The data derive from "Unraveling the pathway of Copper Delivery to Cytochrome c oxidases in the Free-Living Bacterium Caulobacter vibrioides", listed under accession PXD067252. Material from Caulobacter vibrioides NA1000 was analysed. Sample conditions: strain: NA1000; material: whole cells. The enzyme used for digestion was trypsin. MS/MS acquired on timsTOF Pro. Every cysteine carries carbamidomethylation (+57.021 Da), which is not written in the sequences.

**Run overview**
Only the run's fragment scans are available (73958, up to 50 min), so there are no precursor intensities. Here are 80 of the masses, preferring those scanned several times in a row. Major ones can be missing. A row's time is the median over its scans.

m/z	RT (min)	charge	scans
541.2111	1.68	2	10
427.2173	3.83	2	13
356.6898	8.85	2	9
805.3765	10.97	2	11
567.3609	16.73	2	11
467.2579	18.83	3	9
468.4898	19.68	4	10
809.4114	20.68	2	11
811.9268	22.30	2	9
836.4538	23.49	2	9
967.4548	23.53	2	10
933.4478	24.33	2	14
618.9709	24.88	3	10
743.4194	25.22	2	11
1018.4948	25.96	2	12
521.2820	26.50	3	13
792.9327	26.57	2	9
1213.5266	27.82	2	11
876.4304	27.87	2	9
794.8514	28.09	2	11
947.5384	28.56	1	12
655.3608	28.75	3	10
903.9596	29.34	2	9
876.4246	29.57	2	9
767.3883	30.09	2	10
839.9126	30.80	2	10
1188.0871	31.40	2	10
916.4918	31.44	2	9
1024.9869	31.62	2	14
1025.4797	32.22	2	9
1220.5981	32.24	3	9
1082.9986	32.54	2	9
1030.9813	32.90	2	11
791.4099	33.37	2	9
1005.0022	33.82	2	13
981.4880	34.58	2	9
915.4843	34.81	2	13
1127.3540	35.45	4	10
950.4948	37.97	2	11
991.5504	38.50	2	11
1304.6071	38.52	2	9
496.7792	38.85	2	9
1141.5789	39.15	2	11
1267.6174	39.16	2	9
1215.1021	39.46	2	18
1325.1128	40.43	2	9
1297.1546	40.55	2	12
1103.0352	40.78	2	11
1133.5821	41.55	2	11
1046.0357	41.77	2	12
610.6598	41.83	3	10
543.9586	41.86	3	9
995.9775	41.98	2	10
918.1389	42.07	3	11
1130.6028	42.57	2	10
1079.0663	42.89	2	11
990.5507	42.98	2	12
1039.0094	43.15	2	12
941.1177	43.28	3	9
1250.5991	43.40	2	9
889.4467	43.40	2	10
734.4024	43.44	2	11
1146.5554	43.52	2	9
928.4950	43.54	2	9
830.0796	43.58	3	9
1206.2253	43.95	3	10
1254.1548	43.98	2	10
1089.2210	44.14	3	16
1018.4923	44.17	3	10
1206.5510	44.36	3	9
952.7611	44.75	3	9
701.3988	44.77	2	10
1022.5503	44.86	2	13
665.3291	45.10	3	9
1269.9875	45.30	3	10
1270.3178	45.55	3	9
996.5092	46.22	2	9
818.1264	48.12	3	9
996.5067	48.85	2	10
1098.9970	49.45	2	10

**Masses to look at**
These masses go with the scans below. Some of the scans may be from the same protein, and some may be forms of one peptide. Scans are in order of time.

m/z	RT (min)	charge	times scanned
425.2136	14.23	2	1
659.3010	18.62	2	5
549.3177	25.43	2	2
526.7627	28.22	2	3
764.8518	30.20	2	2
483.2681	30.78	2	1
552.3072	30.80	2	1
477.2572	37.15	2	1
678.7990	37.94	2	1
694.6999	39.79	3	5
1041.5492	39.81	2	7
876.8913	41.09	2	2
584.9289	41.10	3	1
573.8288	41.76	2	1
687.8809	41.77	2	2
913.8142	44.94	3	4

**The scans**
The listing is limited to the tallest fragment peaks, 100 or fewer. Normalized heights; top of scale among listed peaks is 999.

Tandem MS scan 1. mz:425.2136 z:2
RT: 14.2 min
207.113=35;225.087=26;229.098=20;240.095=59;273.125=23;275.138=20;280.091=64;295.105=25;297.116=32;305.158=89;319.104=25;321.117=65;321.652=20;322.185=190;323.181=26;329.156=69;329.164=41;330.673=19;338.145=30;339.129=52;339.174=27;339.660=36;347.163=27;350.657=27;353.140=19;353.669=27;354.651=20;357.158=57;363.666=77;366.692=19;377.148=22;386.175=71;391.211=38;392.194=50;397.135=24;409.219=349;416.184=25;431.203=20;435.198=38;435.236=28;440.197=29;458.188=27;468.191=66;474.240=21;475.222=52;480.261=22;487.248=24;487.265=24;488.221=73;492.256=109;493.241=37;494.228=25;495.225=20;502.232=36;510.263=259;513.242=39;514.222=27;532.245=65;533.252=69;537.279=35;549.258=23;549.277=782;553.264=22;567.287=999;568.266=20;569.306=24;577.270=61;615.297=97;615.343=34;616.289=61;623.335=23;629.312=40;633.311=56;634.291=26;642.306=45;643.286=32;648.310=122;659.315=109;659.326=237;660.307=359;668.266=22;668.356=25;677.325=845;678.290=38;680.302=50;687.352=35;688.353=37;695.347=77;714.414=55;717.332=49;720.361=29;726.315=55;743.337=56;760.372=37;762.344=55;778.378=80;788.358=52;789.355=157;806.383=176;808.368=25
Ion assignments: no assignments
Candidate sequences: unknown

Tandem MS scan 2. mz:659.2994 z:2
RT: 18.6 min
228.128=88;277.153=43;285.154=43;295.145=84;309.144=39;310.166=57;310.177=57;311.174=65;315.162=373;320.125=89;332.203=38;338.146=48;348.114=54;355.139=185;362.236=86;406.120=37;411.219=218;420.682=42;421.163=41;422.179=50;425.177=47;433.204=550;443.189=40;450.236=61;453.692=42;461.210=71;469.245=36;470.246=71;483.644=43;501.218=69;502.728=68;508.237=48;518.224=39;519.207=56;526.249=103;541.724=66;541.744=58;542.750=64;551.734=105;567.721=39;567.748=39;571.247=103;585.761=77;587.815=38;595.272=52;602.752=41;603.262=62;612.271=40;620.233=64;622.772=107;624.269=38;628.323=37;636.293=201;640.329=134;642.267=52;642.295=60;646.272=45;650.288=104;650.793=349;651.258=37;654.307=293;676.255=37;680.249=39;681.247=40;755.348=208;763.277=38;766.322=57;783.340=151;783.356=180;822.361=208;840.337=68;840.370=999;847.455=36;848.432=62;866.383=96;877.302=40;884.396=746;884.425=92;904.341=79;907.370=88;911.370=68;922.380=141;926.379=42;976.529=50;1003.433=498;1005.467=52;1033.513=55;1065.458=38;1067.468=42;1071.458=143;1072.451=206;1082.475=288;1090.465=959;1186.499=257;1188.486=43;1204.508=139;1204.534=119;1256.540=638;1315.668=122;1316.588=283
Ion assignments:
m/z 840.370: y7
m/z 1090.465: y9
m/z 1003.433: y8
m/z 315.162: b3
m/z 650.793: parent-NH3 2+
m/z 654.307: y5
m/z 1186.499: y10-H2O
m/z 411.219: y3
m/z 822.361: y7-H2O
m/z 1072.451: y9-H2O
m/z 636.293: y5-H2O
m/z 783.356: y6
m/z 1204.508: y10
m/z 650.288: parent-H2O 2+
m/z 526.249: y4
m/z 907.370: b8
m/z 461.210: b4-NH3
m/z 310.177: y2
m/z 766.322: y6-NH3
m/z 508.237: y4-H2O
m/z 646.272: b6-H2O
m/z 420.682: y7 2+
m/z 602.752: y10 2+
m/z 518.224: b5-NH3
Candidate sequences:
  INSYGEQDTYK: 0.99
From: TonB-dependent outer membrane receptor (CCNA_01155, A0A0H3C8S1)

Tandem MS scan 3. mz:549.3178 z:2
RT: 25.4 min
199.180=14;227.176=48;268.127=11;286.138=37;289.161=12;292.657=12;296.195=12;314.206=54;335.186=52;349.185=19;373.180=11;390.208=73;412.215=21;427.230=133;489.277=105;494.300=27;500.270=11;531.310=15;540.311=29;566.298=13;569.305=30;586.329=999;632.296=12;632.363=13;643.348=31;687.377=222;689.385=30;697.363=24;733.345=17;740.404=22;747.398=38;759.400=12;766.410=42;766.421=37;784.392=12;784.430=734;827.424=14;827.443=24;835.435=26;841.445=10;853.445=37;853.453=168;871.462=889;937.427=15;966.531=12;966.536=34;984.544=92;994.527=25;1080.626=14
Ion assignments:
m/z 586.329: y5
m/z 871.462: y8
m/z 784.430: y7
m/z 687.377: y6
m/z 853.453: y8-H2O
m/z 427.230: y8-H2O 2+
m/z 489.277: y4
m/z 984.544: y9
m/z 390.208: y3
m/z 314.206: b3
m/z 335.186: y6-H2O 2+
m/z 227.176: b2
m/z 766.421: y7-H2O
m/z 286.138: internal SPT
m/z 966.536: y9-H2O
m/z 569.305: y5-NH3
m/z 540.311: parent-H2O 2+
m/z 494.300: b5-H2O
m/z 412.215: internal PVTN
m/z 199.180: a2
m/z 289.161: y2
m/z 296.195: b3-H2O
m/z 373.180: y3-NH3
m/z 268.127: internal SPT-H2O
Candidate sequences:
  ILSPTPVTNR: 0.99
From: TonB-dependent outer membrane receptor (CCNA_01155, A0A0H3C8S1)

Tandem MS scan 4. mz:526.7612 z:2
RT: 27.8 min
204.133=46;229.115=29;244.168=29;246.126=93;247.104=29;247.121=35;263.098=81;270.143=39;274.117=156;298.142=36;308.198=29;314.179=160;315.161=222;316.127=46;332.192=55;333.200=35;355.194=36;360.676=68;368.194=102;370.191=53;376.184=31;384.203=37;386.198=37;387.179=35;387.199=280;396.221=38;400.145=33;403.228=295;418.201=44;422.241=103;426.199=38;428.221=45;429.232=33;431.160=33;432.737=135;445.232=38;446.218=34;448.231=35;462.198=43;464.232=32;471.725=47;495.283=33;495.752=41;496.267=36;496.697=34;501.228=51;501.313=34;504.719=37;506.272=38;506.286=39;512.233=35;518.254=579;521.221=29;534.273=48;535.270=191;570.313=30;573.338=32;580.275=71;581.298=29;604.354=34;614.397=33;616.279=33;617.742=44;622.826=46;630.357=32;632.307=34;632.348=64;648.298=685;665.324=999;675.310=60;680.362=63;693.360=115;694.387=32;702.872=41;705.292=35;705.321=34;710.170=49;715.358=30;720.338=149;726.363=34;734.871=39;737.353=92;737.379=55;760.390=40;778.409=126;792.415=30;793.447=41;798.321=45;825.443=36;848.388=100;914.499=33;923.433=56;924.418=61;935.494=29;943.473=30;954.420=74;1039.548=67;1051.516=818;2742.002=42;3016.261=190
Ion assignments:
m/z 665.324: y6
m/z 648.298: y6-NH3
m/z 518.254: y5
m/z 403.228: y4
m/z 315.161: y3-NH3
m/z 314.179: y3-H2O
m/z 778.409: y7
m/z 332.192: y3
m/z 501.228: y5-NH3
m/z 204.133: y2
m/z 462.198: internal FDAQ
m/z 760.390: y7-H2O
m/z 386.198: y4-NH3
m/z 376.184: internal IFD
m/z 247.104: a2
Candidate sequences:
  (pyro)-QYIFDAQGK: 0.90
From: TonB-dependent outer membrane receptor (CCNA_01155, A0A0H3C8S1)

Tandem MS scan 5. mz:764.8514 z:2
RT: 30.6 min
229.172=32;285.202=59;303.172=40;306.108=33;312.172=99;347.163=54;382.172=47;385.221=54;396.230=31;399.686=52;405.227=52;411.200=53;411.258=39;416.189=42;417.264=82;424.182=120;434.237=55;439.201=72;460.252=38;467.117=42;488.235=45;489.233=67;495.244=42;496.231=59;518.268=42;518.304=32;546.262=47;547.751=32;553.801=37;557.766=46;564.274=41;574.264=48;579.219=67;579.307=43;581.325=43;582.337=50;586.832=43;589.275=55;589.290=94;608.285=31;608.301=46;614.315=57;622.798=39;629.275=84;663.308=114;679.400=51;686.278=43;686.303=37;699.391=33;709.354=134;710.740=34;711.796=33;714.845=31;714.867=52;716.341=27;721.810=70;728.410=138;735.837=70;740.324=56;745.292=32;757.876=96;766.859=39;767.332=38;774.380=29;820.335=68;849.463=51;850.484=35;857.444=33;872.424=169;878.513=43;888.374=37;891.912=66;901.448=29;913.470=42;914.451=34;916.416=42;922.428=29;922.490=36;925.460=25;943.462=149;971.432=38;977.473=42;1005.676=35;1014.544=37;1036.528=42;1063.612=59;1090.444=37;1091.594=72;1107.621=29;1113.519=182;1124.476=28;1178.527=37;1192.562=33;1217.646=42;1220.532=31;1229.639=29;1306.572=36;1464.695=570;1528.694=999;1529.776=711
Ion assignments:
m/z 1528.694: parent
m/z 872.424: y6
m/z 943.462: y7
m/z 709.354: y5
m/z 417.264: y3
m/z 439.201: b4
m/z 820.335: b7
m/z 285.202: y2-H2O
m/z 589.275: y9 2+
m/z 411.200: a4
m/z 1306.572: y10-H2O
m/z 925.460: y7-H2O
Candidate sequences:
  GFFSM(ox)AYEYNKR: 0.90
From: TonB-dependent outer membrane receptor (CCNA_01155, A0A0H3C8S1)

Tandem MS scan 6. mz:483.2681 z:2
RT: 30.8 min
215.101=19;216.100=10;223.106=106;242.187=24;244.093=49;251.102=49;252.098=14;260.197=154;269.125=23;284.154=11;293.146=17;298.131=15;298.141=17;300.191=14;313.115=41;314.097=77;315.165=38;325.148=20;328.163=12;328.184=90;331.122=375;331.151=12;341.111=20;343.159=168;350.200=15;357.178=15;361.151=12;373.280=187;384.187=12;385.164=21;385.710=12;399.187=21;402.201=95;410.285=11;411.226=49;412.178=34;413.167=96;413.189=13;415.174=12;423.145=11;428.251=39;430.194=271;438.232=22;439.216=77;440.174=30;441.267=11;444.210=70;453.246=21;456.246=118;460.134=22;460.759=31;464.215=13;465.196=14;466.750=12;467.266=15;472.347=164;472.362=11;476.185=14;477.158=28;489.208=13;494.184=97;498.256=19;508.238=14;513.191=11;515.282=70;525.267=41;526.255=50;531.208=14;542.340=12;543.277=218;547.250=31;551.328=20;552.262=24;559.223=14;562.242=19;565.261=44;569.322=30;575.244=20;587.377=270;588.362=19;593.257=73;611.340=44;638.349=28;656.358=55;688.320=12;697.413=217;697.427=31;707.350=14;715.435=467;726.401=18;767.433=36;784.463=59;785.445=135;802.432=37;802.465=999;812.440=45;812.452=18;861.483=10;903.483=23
Ion assignments:
m/z 802.465: y7
m/z 715.435: y6
m/z 331.122: internal SQD
m/z 430.194: internal SQDV
m/z 587.377: y5
m/z 373.280: y3
m/z 343.159: internal QDV
m/z 472.347: y4
m/z 260.197: y2
m/z 785.445: y7-NH3
m/z 456.246: internal QDVI
m/z 223.106: a2
m/z 494.184: b4
m/z 328.184: internal DVI
m/z 593.257: b5
m/z 784.463: y7-H2O
m/z 244.093: internal QD
m/z 251.102: b2
m/z 565.261: a5
m/z 313.115: internal SQD-H2O
m/z 697.427: y6-H2O
m/z 477.158: b4-NH3
m/z 242.187: y2-H2O
m/z 575.244: b5-H2O
m/z 215.101: internal DV
m/z 361.151: b3-H2O
m/z 441.267: internal DVIL
Candidate sequences:
  YSQDVILK: 0.99
From: TonB-dependent outer membrane receptor (CCNA_01155, A0A0H3C8S1)

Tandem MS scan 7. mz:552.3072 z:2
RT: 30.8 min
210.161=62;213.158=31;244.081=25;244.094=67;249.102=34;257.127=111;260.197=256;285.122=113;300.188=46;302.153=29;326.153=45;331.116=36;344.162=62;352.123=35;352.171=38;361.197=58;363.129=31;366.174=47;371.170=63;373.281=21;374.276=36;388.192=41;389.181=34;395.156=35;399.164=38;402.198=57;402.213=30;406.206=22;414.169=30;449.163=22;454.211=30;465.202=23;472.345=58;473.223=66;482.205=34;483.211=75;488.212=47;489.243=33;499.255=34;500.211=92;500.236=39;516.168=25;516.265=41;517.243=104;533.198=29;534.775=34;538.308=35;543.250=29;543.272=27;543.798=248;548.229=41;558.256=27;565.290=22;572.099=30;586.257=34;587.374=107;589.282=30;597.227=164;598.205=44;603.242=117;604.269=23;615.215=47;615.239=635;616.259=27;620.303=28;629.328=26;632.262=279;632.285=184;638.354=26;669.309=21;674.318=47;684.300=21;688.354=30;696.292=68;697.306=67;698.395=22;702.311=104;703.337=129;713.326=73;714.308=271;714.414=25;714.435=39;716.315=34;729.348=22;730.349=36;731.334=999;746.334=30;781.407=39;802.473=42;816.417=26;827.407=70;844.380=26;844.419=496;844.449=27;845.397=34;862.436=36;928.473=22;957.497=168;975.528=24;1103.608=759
Ion assignments: no assignments
Candidate sequences: not identified

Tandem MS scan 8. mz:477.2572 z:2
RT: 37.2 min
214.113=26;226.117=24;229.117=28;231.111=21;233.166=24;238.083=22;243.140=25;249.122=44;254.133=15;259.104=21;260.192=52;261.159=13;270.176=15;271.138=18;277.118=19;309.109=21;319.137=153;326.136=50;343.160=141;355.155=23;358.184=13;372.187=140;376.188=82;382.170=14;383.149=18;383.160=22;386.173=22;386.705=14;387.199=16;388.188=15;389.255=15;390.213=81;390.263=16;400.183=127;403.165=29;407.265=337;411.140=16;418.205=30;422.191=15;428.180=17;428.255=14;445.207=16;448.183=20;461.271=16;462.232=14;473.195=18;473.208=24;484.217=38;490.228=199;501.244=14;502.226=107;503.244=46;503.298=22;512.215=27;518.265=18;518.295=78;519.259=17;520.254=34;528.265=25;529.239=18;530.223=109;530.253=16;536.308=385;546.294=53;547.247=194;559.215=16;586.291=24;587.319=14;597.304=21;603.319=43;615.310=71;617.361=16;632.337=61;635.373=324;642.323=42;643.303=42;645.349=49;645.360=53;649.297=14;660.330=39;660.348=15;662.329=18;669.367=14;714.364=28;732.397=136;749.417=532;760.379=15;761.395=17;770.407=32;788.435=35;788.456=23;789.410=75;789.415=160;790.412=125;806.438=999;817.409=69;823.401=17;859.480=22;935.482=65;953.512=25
Ion assignments:
m/z 806.438: y7
m/z 749.417: y6
m/z 536.308: y4
m/z 407.265: y3
m/z 635.373: y5
m/z 490.228: internal NVEF
m/z 547.247: b5
m/z 789.415: y7-NH3
m/z 319.137: b3
m/z 343.160: internal NVE
m/z 732.397: y6-NH3
m/z 400.183: internal GNVE
m/z 790.412: y7-NH3 isotope
m/z 530.223: b5-NH3
m/z 376.188: internal VEF
m/z 390.213: a4
m/z 518.295: y4-H2O
m/z 260.192: y2
m/z 249.122: internal EF-CO
m/z 788.435: y7-H2O
m/z 418.205: b4
m/z 229.117: internal VE
m/z 259.104: internal EF-H2O
m/z 277.118: internal EF
m/z 271.138: internal GNV
m/z 529.239: b5-H2O
m/z 617.361: y5-H2O
m/z 389.255: y3-H2O
m/z 261.159: internal FL
Candidate sequences:
  FGNVEFLK: 0.99
From: TonB-dependent outer membrane receptor (CCNA_01155, A0A0H3C8S1)

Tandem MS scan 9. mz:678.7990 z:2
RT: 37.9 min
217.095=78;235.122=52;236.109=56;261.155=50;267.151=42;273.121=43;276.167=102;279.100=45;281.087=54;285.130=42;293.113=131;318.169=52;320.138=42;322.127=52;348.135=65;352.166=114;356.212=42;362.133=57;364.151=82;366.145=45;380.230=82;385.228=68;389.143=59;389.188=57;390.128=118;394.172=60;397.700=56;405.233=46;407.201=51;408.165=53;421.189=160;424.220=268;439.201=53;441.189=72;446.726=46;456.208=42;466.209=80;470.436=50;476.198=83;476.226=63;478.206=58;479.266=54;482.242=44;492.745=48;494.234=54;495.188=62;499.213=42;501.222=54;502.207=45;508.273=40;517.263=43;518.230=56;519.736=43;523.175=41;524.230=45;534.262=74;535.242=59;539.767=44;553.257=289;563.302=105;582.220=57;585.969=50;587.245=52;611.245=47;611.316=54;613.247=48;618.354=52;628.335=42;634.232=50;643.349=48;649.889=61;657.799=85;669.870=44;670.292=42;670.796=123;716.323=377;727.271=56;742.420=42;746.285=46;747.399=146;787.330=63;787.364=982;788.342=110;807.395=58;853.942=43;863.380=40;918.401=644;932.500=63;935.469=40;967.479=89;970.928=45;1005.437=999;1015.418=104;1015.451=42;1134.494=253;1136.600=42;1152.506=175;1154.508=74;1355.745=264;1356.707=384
Ion assignments:
m/z 1005.437: y8
m/z 787.364: y6
m/z 918.401: y7
m/z 716.323: y5
m/z 553.257: y4
m/z 424.220: y3
m/z 1134.494: y9-H2O
m/z 1152.506: y9
m/z 421.189: b4-H2O
m/z 293.113: internal YE
m/z 352.166: b3
m/z 364.151: internal AYE
m/z 495.188: internal MAYE
m/z 535.242: y4-H2O
m/z 439.201: b4
m/z 261.155: y2
m/z 670.292: parent-NH3 2+
Candidate sequences:
  GFFSMAYEYNK: 0.99
From: TonB-dependent outer membrane receptor (CCNA_01155, A0A0H3C8S1)

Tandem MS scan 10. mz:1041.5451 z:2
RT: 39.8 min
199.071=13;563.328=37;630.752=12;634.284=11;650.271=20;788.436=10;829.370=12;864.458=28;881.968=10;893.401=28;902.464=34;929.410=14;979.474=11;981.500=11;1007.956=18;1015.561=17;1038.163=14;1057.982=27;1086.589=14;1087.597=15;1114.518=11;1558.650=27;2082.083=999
Ion assignments:
m/z 2082.083: parent
m/z 563.328: y5
m/z 864.458: y8
m/z 650.271: b6
m/z 1087.597: b10-NH3 isotope
m/z 1086.589: b10-NH3
m/z 979.474: y9
m/z 881.968: y16 2+
Candidate sequences:
  GVYSQDVILKDSVDIGAFR: 0.90
From: TonB-dependent outer membrane receptor (CCNA_01155, A0A0H3C8S1)

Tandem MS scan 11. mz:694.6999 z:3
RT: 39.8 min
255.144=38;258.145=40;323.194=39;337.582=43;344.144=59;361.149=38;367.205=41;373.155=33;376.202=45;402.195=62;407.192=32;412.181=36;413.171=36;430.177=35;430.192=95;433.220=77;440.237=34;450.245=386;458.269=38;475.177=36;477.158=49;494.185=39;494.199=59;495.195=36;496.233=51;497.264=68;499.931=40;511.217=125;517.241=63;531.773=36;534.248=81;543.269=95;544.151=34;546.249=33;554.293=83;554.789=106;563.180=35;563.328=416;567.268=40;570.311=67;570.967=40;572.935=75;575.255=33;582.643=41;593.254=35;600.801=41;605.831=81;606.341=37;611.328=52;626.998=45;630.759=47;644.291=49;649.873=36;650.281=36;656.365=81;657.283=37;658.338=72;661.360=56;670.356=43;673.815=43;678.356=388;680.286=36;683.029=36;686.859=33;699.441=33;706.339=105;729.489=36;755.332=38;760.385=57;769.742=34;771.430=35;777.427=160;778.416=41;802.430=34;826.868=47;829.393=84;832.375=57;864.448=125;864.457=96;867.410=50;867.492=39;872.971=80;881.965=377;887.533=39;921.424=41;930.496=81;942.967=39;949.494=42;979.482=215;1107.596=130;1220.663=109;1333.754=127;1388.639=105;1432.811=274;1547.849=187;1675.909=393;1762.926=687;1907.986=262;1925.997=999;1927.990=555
The same neutral mass as scan 10, in a different charge state and at about the same time. The peaks in common include that scan's b6, y5, y8, y9 and y16 2+.
Ion assignments:
m/z 1925.997: y17
m/z 1762.926: y16
m/z 563.328: y5
m/z 1675.909: y15
m/z 678.356: y6
m/z 450.245: y4
m/z 881.965: y16 2+
m/z 1432.811: y13
m/z 1907.986: b18
m/z 979.482: y9
m/z 1547.849: y14
m/z 777.427: y7
m/z 1107.596: y10
m/z 1333.754: y12
m/z 1220.663: y11
m/z 554.789: y10 2+ isotope
m/z 864.457: y8
m/z 430.192: internal SQDV
m/z 554.293: y10 2+
m/z 872.971: y16-H2O 2+
m/z 433.220: y4-NH3
m/z 517.241: b5-H2O
m/z 760.385: b14 2+
m/z 376.202: y3-NH3
m/z 494.185: internal YSQD
m/z 650.281: b6
m/z 407.192: b4
Candidate sequences:
  GVYSQDVILKDSVDIGAFR: 0.99
From: TonB-dependent outer membrane receptor (CCNA_01155, A0A0H3C8S1)

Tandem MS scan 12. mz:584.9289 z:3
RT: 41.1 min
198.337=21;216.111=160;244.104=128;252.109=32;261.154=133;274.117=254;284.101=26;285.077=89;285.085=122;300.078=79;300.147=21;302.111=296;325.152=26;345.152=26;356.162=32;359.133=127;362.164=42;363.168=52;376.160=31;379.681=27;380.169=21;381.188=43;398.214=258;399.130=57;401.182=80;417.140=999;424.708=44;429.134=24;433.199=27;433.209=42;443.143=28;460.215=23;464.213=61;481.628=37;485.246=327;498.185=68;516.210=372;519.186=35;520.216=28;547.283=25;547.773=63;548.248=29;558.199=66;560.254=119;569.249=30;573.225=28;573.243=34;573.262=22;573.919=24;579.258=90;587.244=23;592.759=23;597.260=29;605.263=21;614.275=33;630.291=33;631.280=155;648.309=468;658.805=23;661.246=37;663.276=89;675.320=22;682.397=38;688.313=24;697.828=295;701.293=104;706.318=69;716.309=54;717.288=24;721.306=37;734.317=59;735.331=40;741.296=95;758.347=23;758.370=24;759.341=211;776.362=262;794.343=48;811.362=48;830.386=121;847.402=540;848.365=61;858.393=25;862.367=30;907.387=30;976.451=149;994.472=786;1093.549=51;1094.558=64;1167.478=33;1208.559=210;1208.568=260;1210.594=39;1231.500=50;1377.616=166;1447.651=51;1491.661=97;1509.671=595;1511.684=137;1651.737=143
Ion assignments:
m/z 417.140: internal DWD
m/z 994.472: y8
m/z 1509.671: y12
m/z 847.402: y7
m/z 648.309: y5
m/z 516.210: internal DWDV
m/z 485.246: y4
m/z 302.111: internal WD
m/z 697.828: y11 2+
m/z 776.362: y6
m/z 1208.568: y10
m/z 398.214: y3
m/z 274.117: internal WD-CO
m/z 759.341: y6-NH3
m/z 1377.616: y11-NH3
m/z 216.111: a2
m/z 631.280: y5-NH3
m/z 976.451: y8-H2O
m/z 261.154: y2
m/z 244.104: b2
m/z 359.133: b3
m/z 830.386: y7-NH3
m/z 1491.661: y12-H2O
m/z 741.296: b6-H2O
m/z 579.258: parent-NH3 3+
m/z 401.182: internal WDV
m/z 1094.558: y9 isotope
m/z 848.365: y13 2+
m/z 363.168: internal AQY
m/z 1093.549: y9
m/z 381.188: y3-NH3
m/z 433.209: internal DVFA
m/z 630.291: y5-H2O
m/z 252.109: internal HN
m/z 548.248: internal WDVF
m/z 379.681: y6-H2O 2+
m/z 547.283: y9 2+
m/z 758.347: y6-H2O
m/z 380.169: y6-NH3 2+
Candidate sequences:
  GWDWDVFAQYSHNK: 0.99
From: TonB-dependent outer membrane receptor (CCNA_01155, A0A0H3C8S1)

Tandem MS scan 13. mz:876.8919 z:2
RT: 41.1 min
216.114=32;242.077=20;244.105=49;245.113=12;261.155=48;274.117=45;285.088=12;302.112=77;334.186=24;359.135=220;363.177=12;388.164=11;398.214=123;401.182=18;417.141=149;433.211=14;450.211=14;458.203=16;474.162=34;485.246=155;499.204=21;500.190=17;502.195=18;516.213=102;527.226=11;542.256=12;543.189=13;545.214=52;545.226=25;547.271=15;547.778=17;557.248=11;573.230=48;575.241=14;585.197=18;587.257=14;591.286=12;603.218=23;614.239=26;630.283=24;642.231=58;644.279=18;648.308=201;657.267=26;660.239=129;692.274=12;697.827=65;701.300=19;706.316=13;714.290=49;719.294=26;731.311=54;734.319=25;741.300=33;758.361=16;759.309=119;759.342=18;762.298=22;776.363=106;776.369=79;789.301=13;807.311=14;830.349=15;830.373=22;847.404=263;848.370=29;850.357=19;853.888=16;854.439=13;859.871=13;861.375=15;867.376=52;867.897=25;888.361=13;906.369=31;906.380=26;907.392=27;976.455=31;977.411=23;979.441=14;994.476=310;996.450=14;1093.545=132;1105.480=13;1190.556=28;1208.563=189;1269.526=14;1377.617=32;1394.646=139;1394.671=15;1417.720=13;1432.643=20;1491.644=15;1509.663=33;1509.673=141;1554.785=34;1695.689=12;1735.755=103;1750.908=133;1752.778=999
The same neutral mass as scan 12, in a different charge state and at about the same time. The peaks in common include that scan's y7, y8, y9, y9 2+, y10, y11 2+, y12 and y13 2+.
Ion assignments:
m/z 1752.778: parent
m/z 994.476: y8
m/z 847.404: y7
m/z 359.135: b3
m/z 648.308: y5
m/z 1208.563: y10
m/z 485.246: y4
m/z 417.141: internal DWD
m/z 1509.673: y12
m/z 1394.646: y11
m/z 1093.545: y9
m/z 660.239: b5
m/z 398.214: y3
m/z 759.309: b6
m/z 776.369: y6
m/z 302.112: internal WD
m/z 697.827: y11 2+
m/z 642.231: b5-H2O
m/z 731.311: a6
m/z 545.214: b4
m/z 244.105: b2
m/z 261.155: y2
m/z 274.117: internal WD-CO
m/z 741.300: b6-H2O
m/z 216.114: a2
m/z 1377.617: y11-NH3
m/z 976.455: y8-H2O
m/z 848.370: y13 2+
m/z 1190.556: y10-H2O
m/z 907.392: b7 isotope
m/z 906.380: b7
m/z 867.897: parent-H2O 2+
m/z 603.218: internal WDWD
m/z 977.411: b8
m/z 830.373: y7-NH3
m/z 759.342: y6-NH3
m/z 401.182: internal WDV
m/z 547.778: y9 2+ isotope
m/z 758.361: y6-H2O
m/z 547.271: y9 2+
m/z 1491.644: y12-H2O
m/z 1105.480: b9
m/z 888.361: b7-H2O
m/z 388.164: internal YSH
Candidate sequences:
  GWDWDVFAQYSHNK: 0.99
From: TonB-dependent outer membrane receptor (CCNA_01155, A0A0H3C8S1)

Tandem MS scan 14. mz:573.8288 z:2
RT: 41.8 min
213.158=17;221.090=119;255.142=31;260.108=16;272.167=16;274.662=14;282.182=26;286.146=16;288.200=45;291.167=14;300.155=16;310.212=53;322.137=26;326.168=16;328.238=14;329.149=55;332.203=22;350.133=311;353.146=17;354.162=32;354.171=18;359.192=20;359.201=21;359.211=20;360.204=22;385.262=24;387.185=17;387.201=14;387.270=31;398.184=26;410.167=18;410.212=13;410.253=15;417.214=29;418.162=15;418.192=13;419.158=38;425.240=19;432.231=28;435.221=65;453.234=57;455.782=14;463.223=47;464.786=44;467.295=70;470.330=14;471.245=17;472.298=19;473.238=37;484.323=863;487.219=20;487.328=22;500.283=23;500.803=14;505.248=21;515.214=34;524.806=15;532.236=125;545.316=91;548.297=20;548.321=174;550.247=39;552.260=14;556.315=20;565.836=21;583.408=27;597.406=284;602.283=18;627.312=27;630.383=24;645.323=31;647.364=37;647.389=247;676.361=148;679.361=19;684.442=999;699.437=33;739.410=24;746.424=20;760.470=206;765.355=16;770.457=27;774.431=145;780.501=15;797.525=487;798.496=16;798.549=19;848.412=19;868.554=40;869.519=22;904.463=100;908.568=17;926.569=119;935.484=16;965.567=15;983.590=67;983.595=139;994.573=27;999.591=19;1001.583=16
Ion assignments:
m/z 684.442: y6
m/z 484.323: y4
m/z 797.525: y7
m/z 350.133: b3
m/z 597.406: y5
m/z 532.236: b5-H2O
m/z 926.569: y8
m/z 221.090: b2
m/z 467.295: y4-NH3
m/z 983.590: y9
m/z 435.221: a4
m/z 310.212: internal IPV
m/z 463.223: b4
m/z 288.200: y2
m/z 550.247: b5
m/z 645.323: b6-H2O
m/z 387.270: y3
m/z 322.137: a3
m/z 387.185: internal GELS
m/z 908.568: y8-H2O
m/z 213.158: internal VL
m/z 300.155: internal GEL
m/z 965.567: y9-H2O
m/z 780.501: y7-NH3
Candidate sequences:
  YGELSIPVLR: 0.99
From: TonB-dependent outer membrane receptor (CCNA_01155, A0A0H3C8S1)

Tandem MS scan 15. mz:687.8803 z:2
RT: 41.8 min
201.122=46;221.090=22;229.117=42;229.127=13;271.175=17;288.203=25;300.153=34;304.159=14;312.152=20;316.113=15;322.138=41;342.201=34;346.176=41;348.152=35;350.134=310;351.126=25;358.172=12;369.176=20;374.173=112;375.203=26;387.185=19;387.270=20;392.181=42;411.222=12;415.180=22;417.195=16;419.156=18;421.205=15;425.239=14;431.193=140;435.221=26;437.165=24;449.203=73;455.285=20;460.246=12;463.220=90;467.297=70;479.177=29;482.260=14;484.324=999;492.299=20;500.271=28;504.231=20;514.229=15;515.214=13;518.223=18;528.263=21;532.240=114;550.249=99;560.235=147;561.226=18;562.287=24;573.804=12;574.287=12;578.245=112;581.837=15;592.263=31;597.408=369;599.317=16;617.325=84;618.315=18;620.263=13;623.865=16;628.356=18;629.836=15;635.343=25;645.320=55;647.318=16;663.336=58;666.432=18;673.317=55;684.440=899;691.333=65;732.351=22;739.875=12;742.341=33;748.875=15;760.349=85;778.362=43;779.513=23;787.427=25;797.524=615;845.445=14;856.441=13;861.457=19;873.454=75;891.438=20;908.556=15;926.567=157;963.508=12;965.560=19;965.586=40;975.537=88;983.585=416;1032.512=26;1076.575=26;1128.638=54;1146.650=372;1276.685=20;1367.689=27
Relative to scan 14, this peptide measures about 228.10 Da heavier. The peaks in common include scan 14's y2, y3, y4, y5, y6, y7, y8 and y9. Shifted by that mass: that scan's b2 to 449.203 (b4 here), b3 to 578.245 (b5 here), b4 to 691.333 (b6 here), b5 to 778.362 (b7 here).
Ion assignments:
m/z 484.324: y4
m/z 684.440: y6
m/z 797.524: y7
m/z 983.585: y9
m/z 1146.650: y10
m/z 597.408: y5
m/z 350.134: internal YGE
m/z 926.567: y8
m/z 560.235: b5-H2O
m/z 431.193: b4-H2O
m/z 578.245: b5
m/z 374.173: b3-H2O
m/z 550.249: a5
m/z 463.220: internal YGEL
m/z 760.349: b7-H2O
m/z 449.203: b4
m/z 467.297: y4-NH3
m/z 691.333: b6
m/z 663.336: a6
m/z 673.317: b6-H2O
m/z 1128.638: y10-H2O
m/z 201.122: a2
m/z 778.362: b7
m/z 229.117: b2
m/z 392.181: b3
m/z 965.586: y9-H2O
m/z 300.153: internal GEL
m/z 288.203: y2
m/z 779.513: y7-H2O
m/z 221.090: internal YG
m/z 492.299: y9 2+
m/z 387.270: y3
m/z 891.438: b8
m/z 387.185: internal GELS
m/z 666.432: y6-H2O
m/z 271.175: y2-NH3
m/z 421.205: a4
m/z 908.556: y8-H2O
Candidate sequences:
  EVYGELSIPVLR: 0.90
From: TonB-dependent outer membrane receptor (CCNA_01155, A0A0H3C8S1)
Apparently also in the isolation window: ILDLIQHDAGLSVAEIAER (3+, m/z 688.37): y2 304.159, b3 342.201, b4 455.285, y5 617.325, y7 787.427, b10 1076.575, b12 1276.685, y13 1367.689

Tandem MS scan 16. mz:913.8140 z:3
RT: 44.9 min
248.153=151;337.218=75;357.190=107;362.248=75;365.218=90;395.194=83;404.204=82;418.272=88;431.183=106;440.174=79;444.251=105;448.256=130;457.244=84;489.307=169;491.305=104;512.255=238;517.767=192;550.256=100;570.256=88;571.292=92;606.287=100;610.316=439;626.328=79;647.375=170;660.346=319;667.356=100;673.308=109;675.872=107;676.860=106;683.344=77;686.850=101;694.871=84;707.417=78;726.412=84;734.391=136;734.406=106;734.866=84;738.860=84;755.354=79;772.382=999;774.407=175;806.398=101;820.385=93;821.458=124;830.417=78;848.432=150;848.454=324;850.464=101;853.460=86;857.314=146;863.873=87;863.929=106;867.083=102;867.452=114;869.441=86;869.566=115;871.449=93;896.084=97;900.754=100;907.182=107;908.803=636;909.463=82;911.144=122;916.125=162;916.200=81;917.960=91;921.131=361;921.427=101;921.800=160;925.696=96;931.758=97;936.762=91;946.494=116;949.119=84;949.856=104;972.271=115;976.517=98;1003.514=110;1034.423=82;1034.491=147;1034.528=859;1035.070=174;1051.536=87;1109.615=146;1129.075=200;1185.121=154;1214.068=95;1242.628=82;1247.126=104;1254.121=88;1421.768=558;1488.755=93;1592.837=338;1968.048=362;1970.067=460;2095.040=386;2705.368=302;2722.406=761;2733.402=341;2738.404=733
Ion assignments:
m/z 772.382: b7
m/z 1034.528: y10
m/z 1421.768: b14
m/z 610.316: b12-H2O 2+
m/z 1968.048: y20
m/z 1592.837: b16
m/z 848.454: y9
m/z 512.255: b10 2+
m/z 517.767: y10 2+
m/z 647.375: y7
m/z 489.307: y5
m/z 946.494: b18 2+
m/z 1003.514: b19 2+
m/z 673.308: b6
m/z 675.872: b13 2+
m/z 734.406: y8
m/z 444.251: b4
m/z 686.850: y14-NH3 2+
m/z 850.464: y17-NH3 2+
m/z 667.356: b13-NH3 2+
m/z 365.218: internal PGPI
m/z 418.272: y4
m/z 853.460: b17 2+
m/z 869.441: b8
m/z 755.354: b7-NH3
Candidate sequences:
  KDSINDVPGPITLAGNIWNSSAAGITK: 0.99
From: TonB-dependent outer membrane receptor (CCNA_01155, A0A0H3C8S1)

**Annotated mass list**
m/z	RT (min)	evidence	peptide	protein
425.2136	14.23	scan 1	unknown	-
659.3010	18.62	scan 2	INSYGEQDTYK	TonB-dependent outer membrane receptor (A0A0H3C8S1)
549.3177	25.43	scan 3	ILSPTPVTNR	TonB-dependent outer membrane receptor (A0A0H3C8S1)
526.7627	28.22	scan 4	(pyro)-QYIFDAQGK	TonB-dependent outer membrane receptor (A0A0H3C8S1)
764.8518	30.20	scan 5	GFFSM(ox)AYEYNKR	TonB-dependent outer membrane receptor (A0A0H3C8S1)
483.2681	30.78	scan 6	YSQDVILK	TonB-dependent outer membrane receptor (A0A0H3C8S1)
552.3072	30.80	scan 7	unknown	-
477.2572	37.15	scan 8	FGNVEFLK	TonB-dependent outer membrane receptor (A0A0H3C8S1)
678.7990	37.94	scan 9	GFFSMAYEYNK	TonB-dependent outer membrane receptor (A0A0H3C8S1)
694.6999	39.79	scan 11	GVYSQDVILKDSVDIGAFR	TonB-dependent outer membrane receptor (A0A0H3C8S1)
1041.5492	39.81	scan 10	GVYSQDVILKDSVDIGAFR	TonB-dependent outer membrane receptor (A0A0H3C8S1)
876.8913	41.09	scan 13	GWDWDVFAQYSHNK	TonB-dependent outer membrane receptor (A0A0H3C8S1)
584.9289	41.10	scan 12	GWDWDVFAQYSHNK	TonB-dependent outer membrane receptor (A0A0H3C8S1)
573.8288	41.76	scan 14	YGELSIPVLR	TonB-dependent outer membrane receptor (A0A0H3C8S1)
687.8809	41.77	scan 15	EVYGELSIPVLR	TonB-dependent outer membrane receptor (A0A0H3C8S1)
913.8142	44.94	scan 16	KDSINDVPGPITLAGNIWNSSAAGITK	TonB-dependent outer membrane receptor (A0A0H3C8S1)

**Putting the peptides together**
- Scans 2, 3, 4, 5, 6, 8, 9, 10, 11, 12, 13, 14, 15 and 16: 12 peptides of TonB-dependent outer membrane receptor (CCNA_01155, A0A0H3C8S1). These scans cover residues 217-228, 244-252, 410-419, 439-479, 559-585, 592-603 and 622-632 of its 977 residues.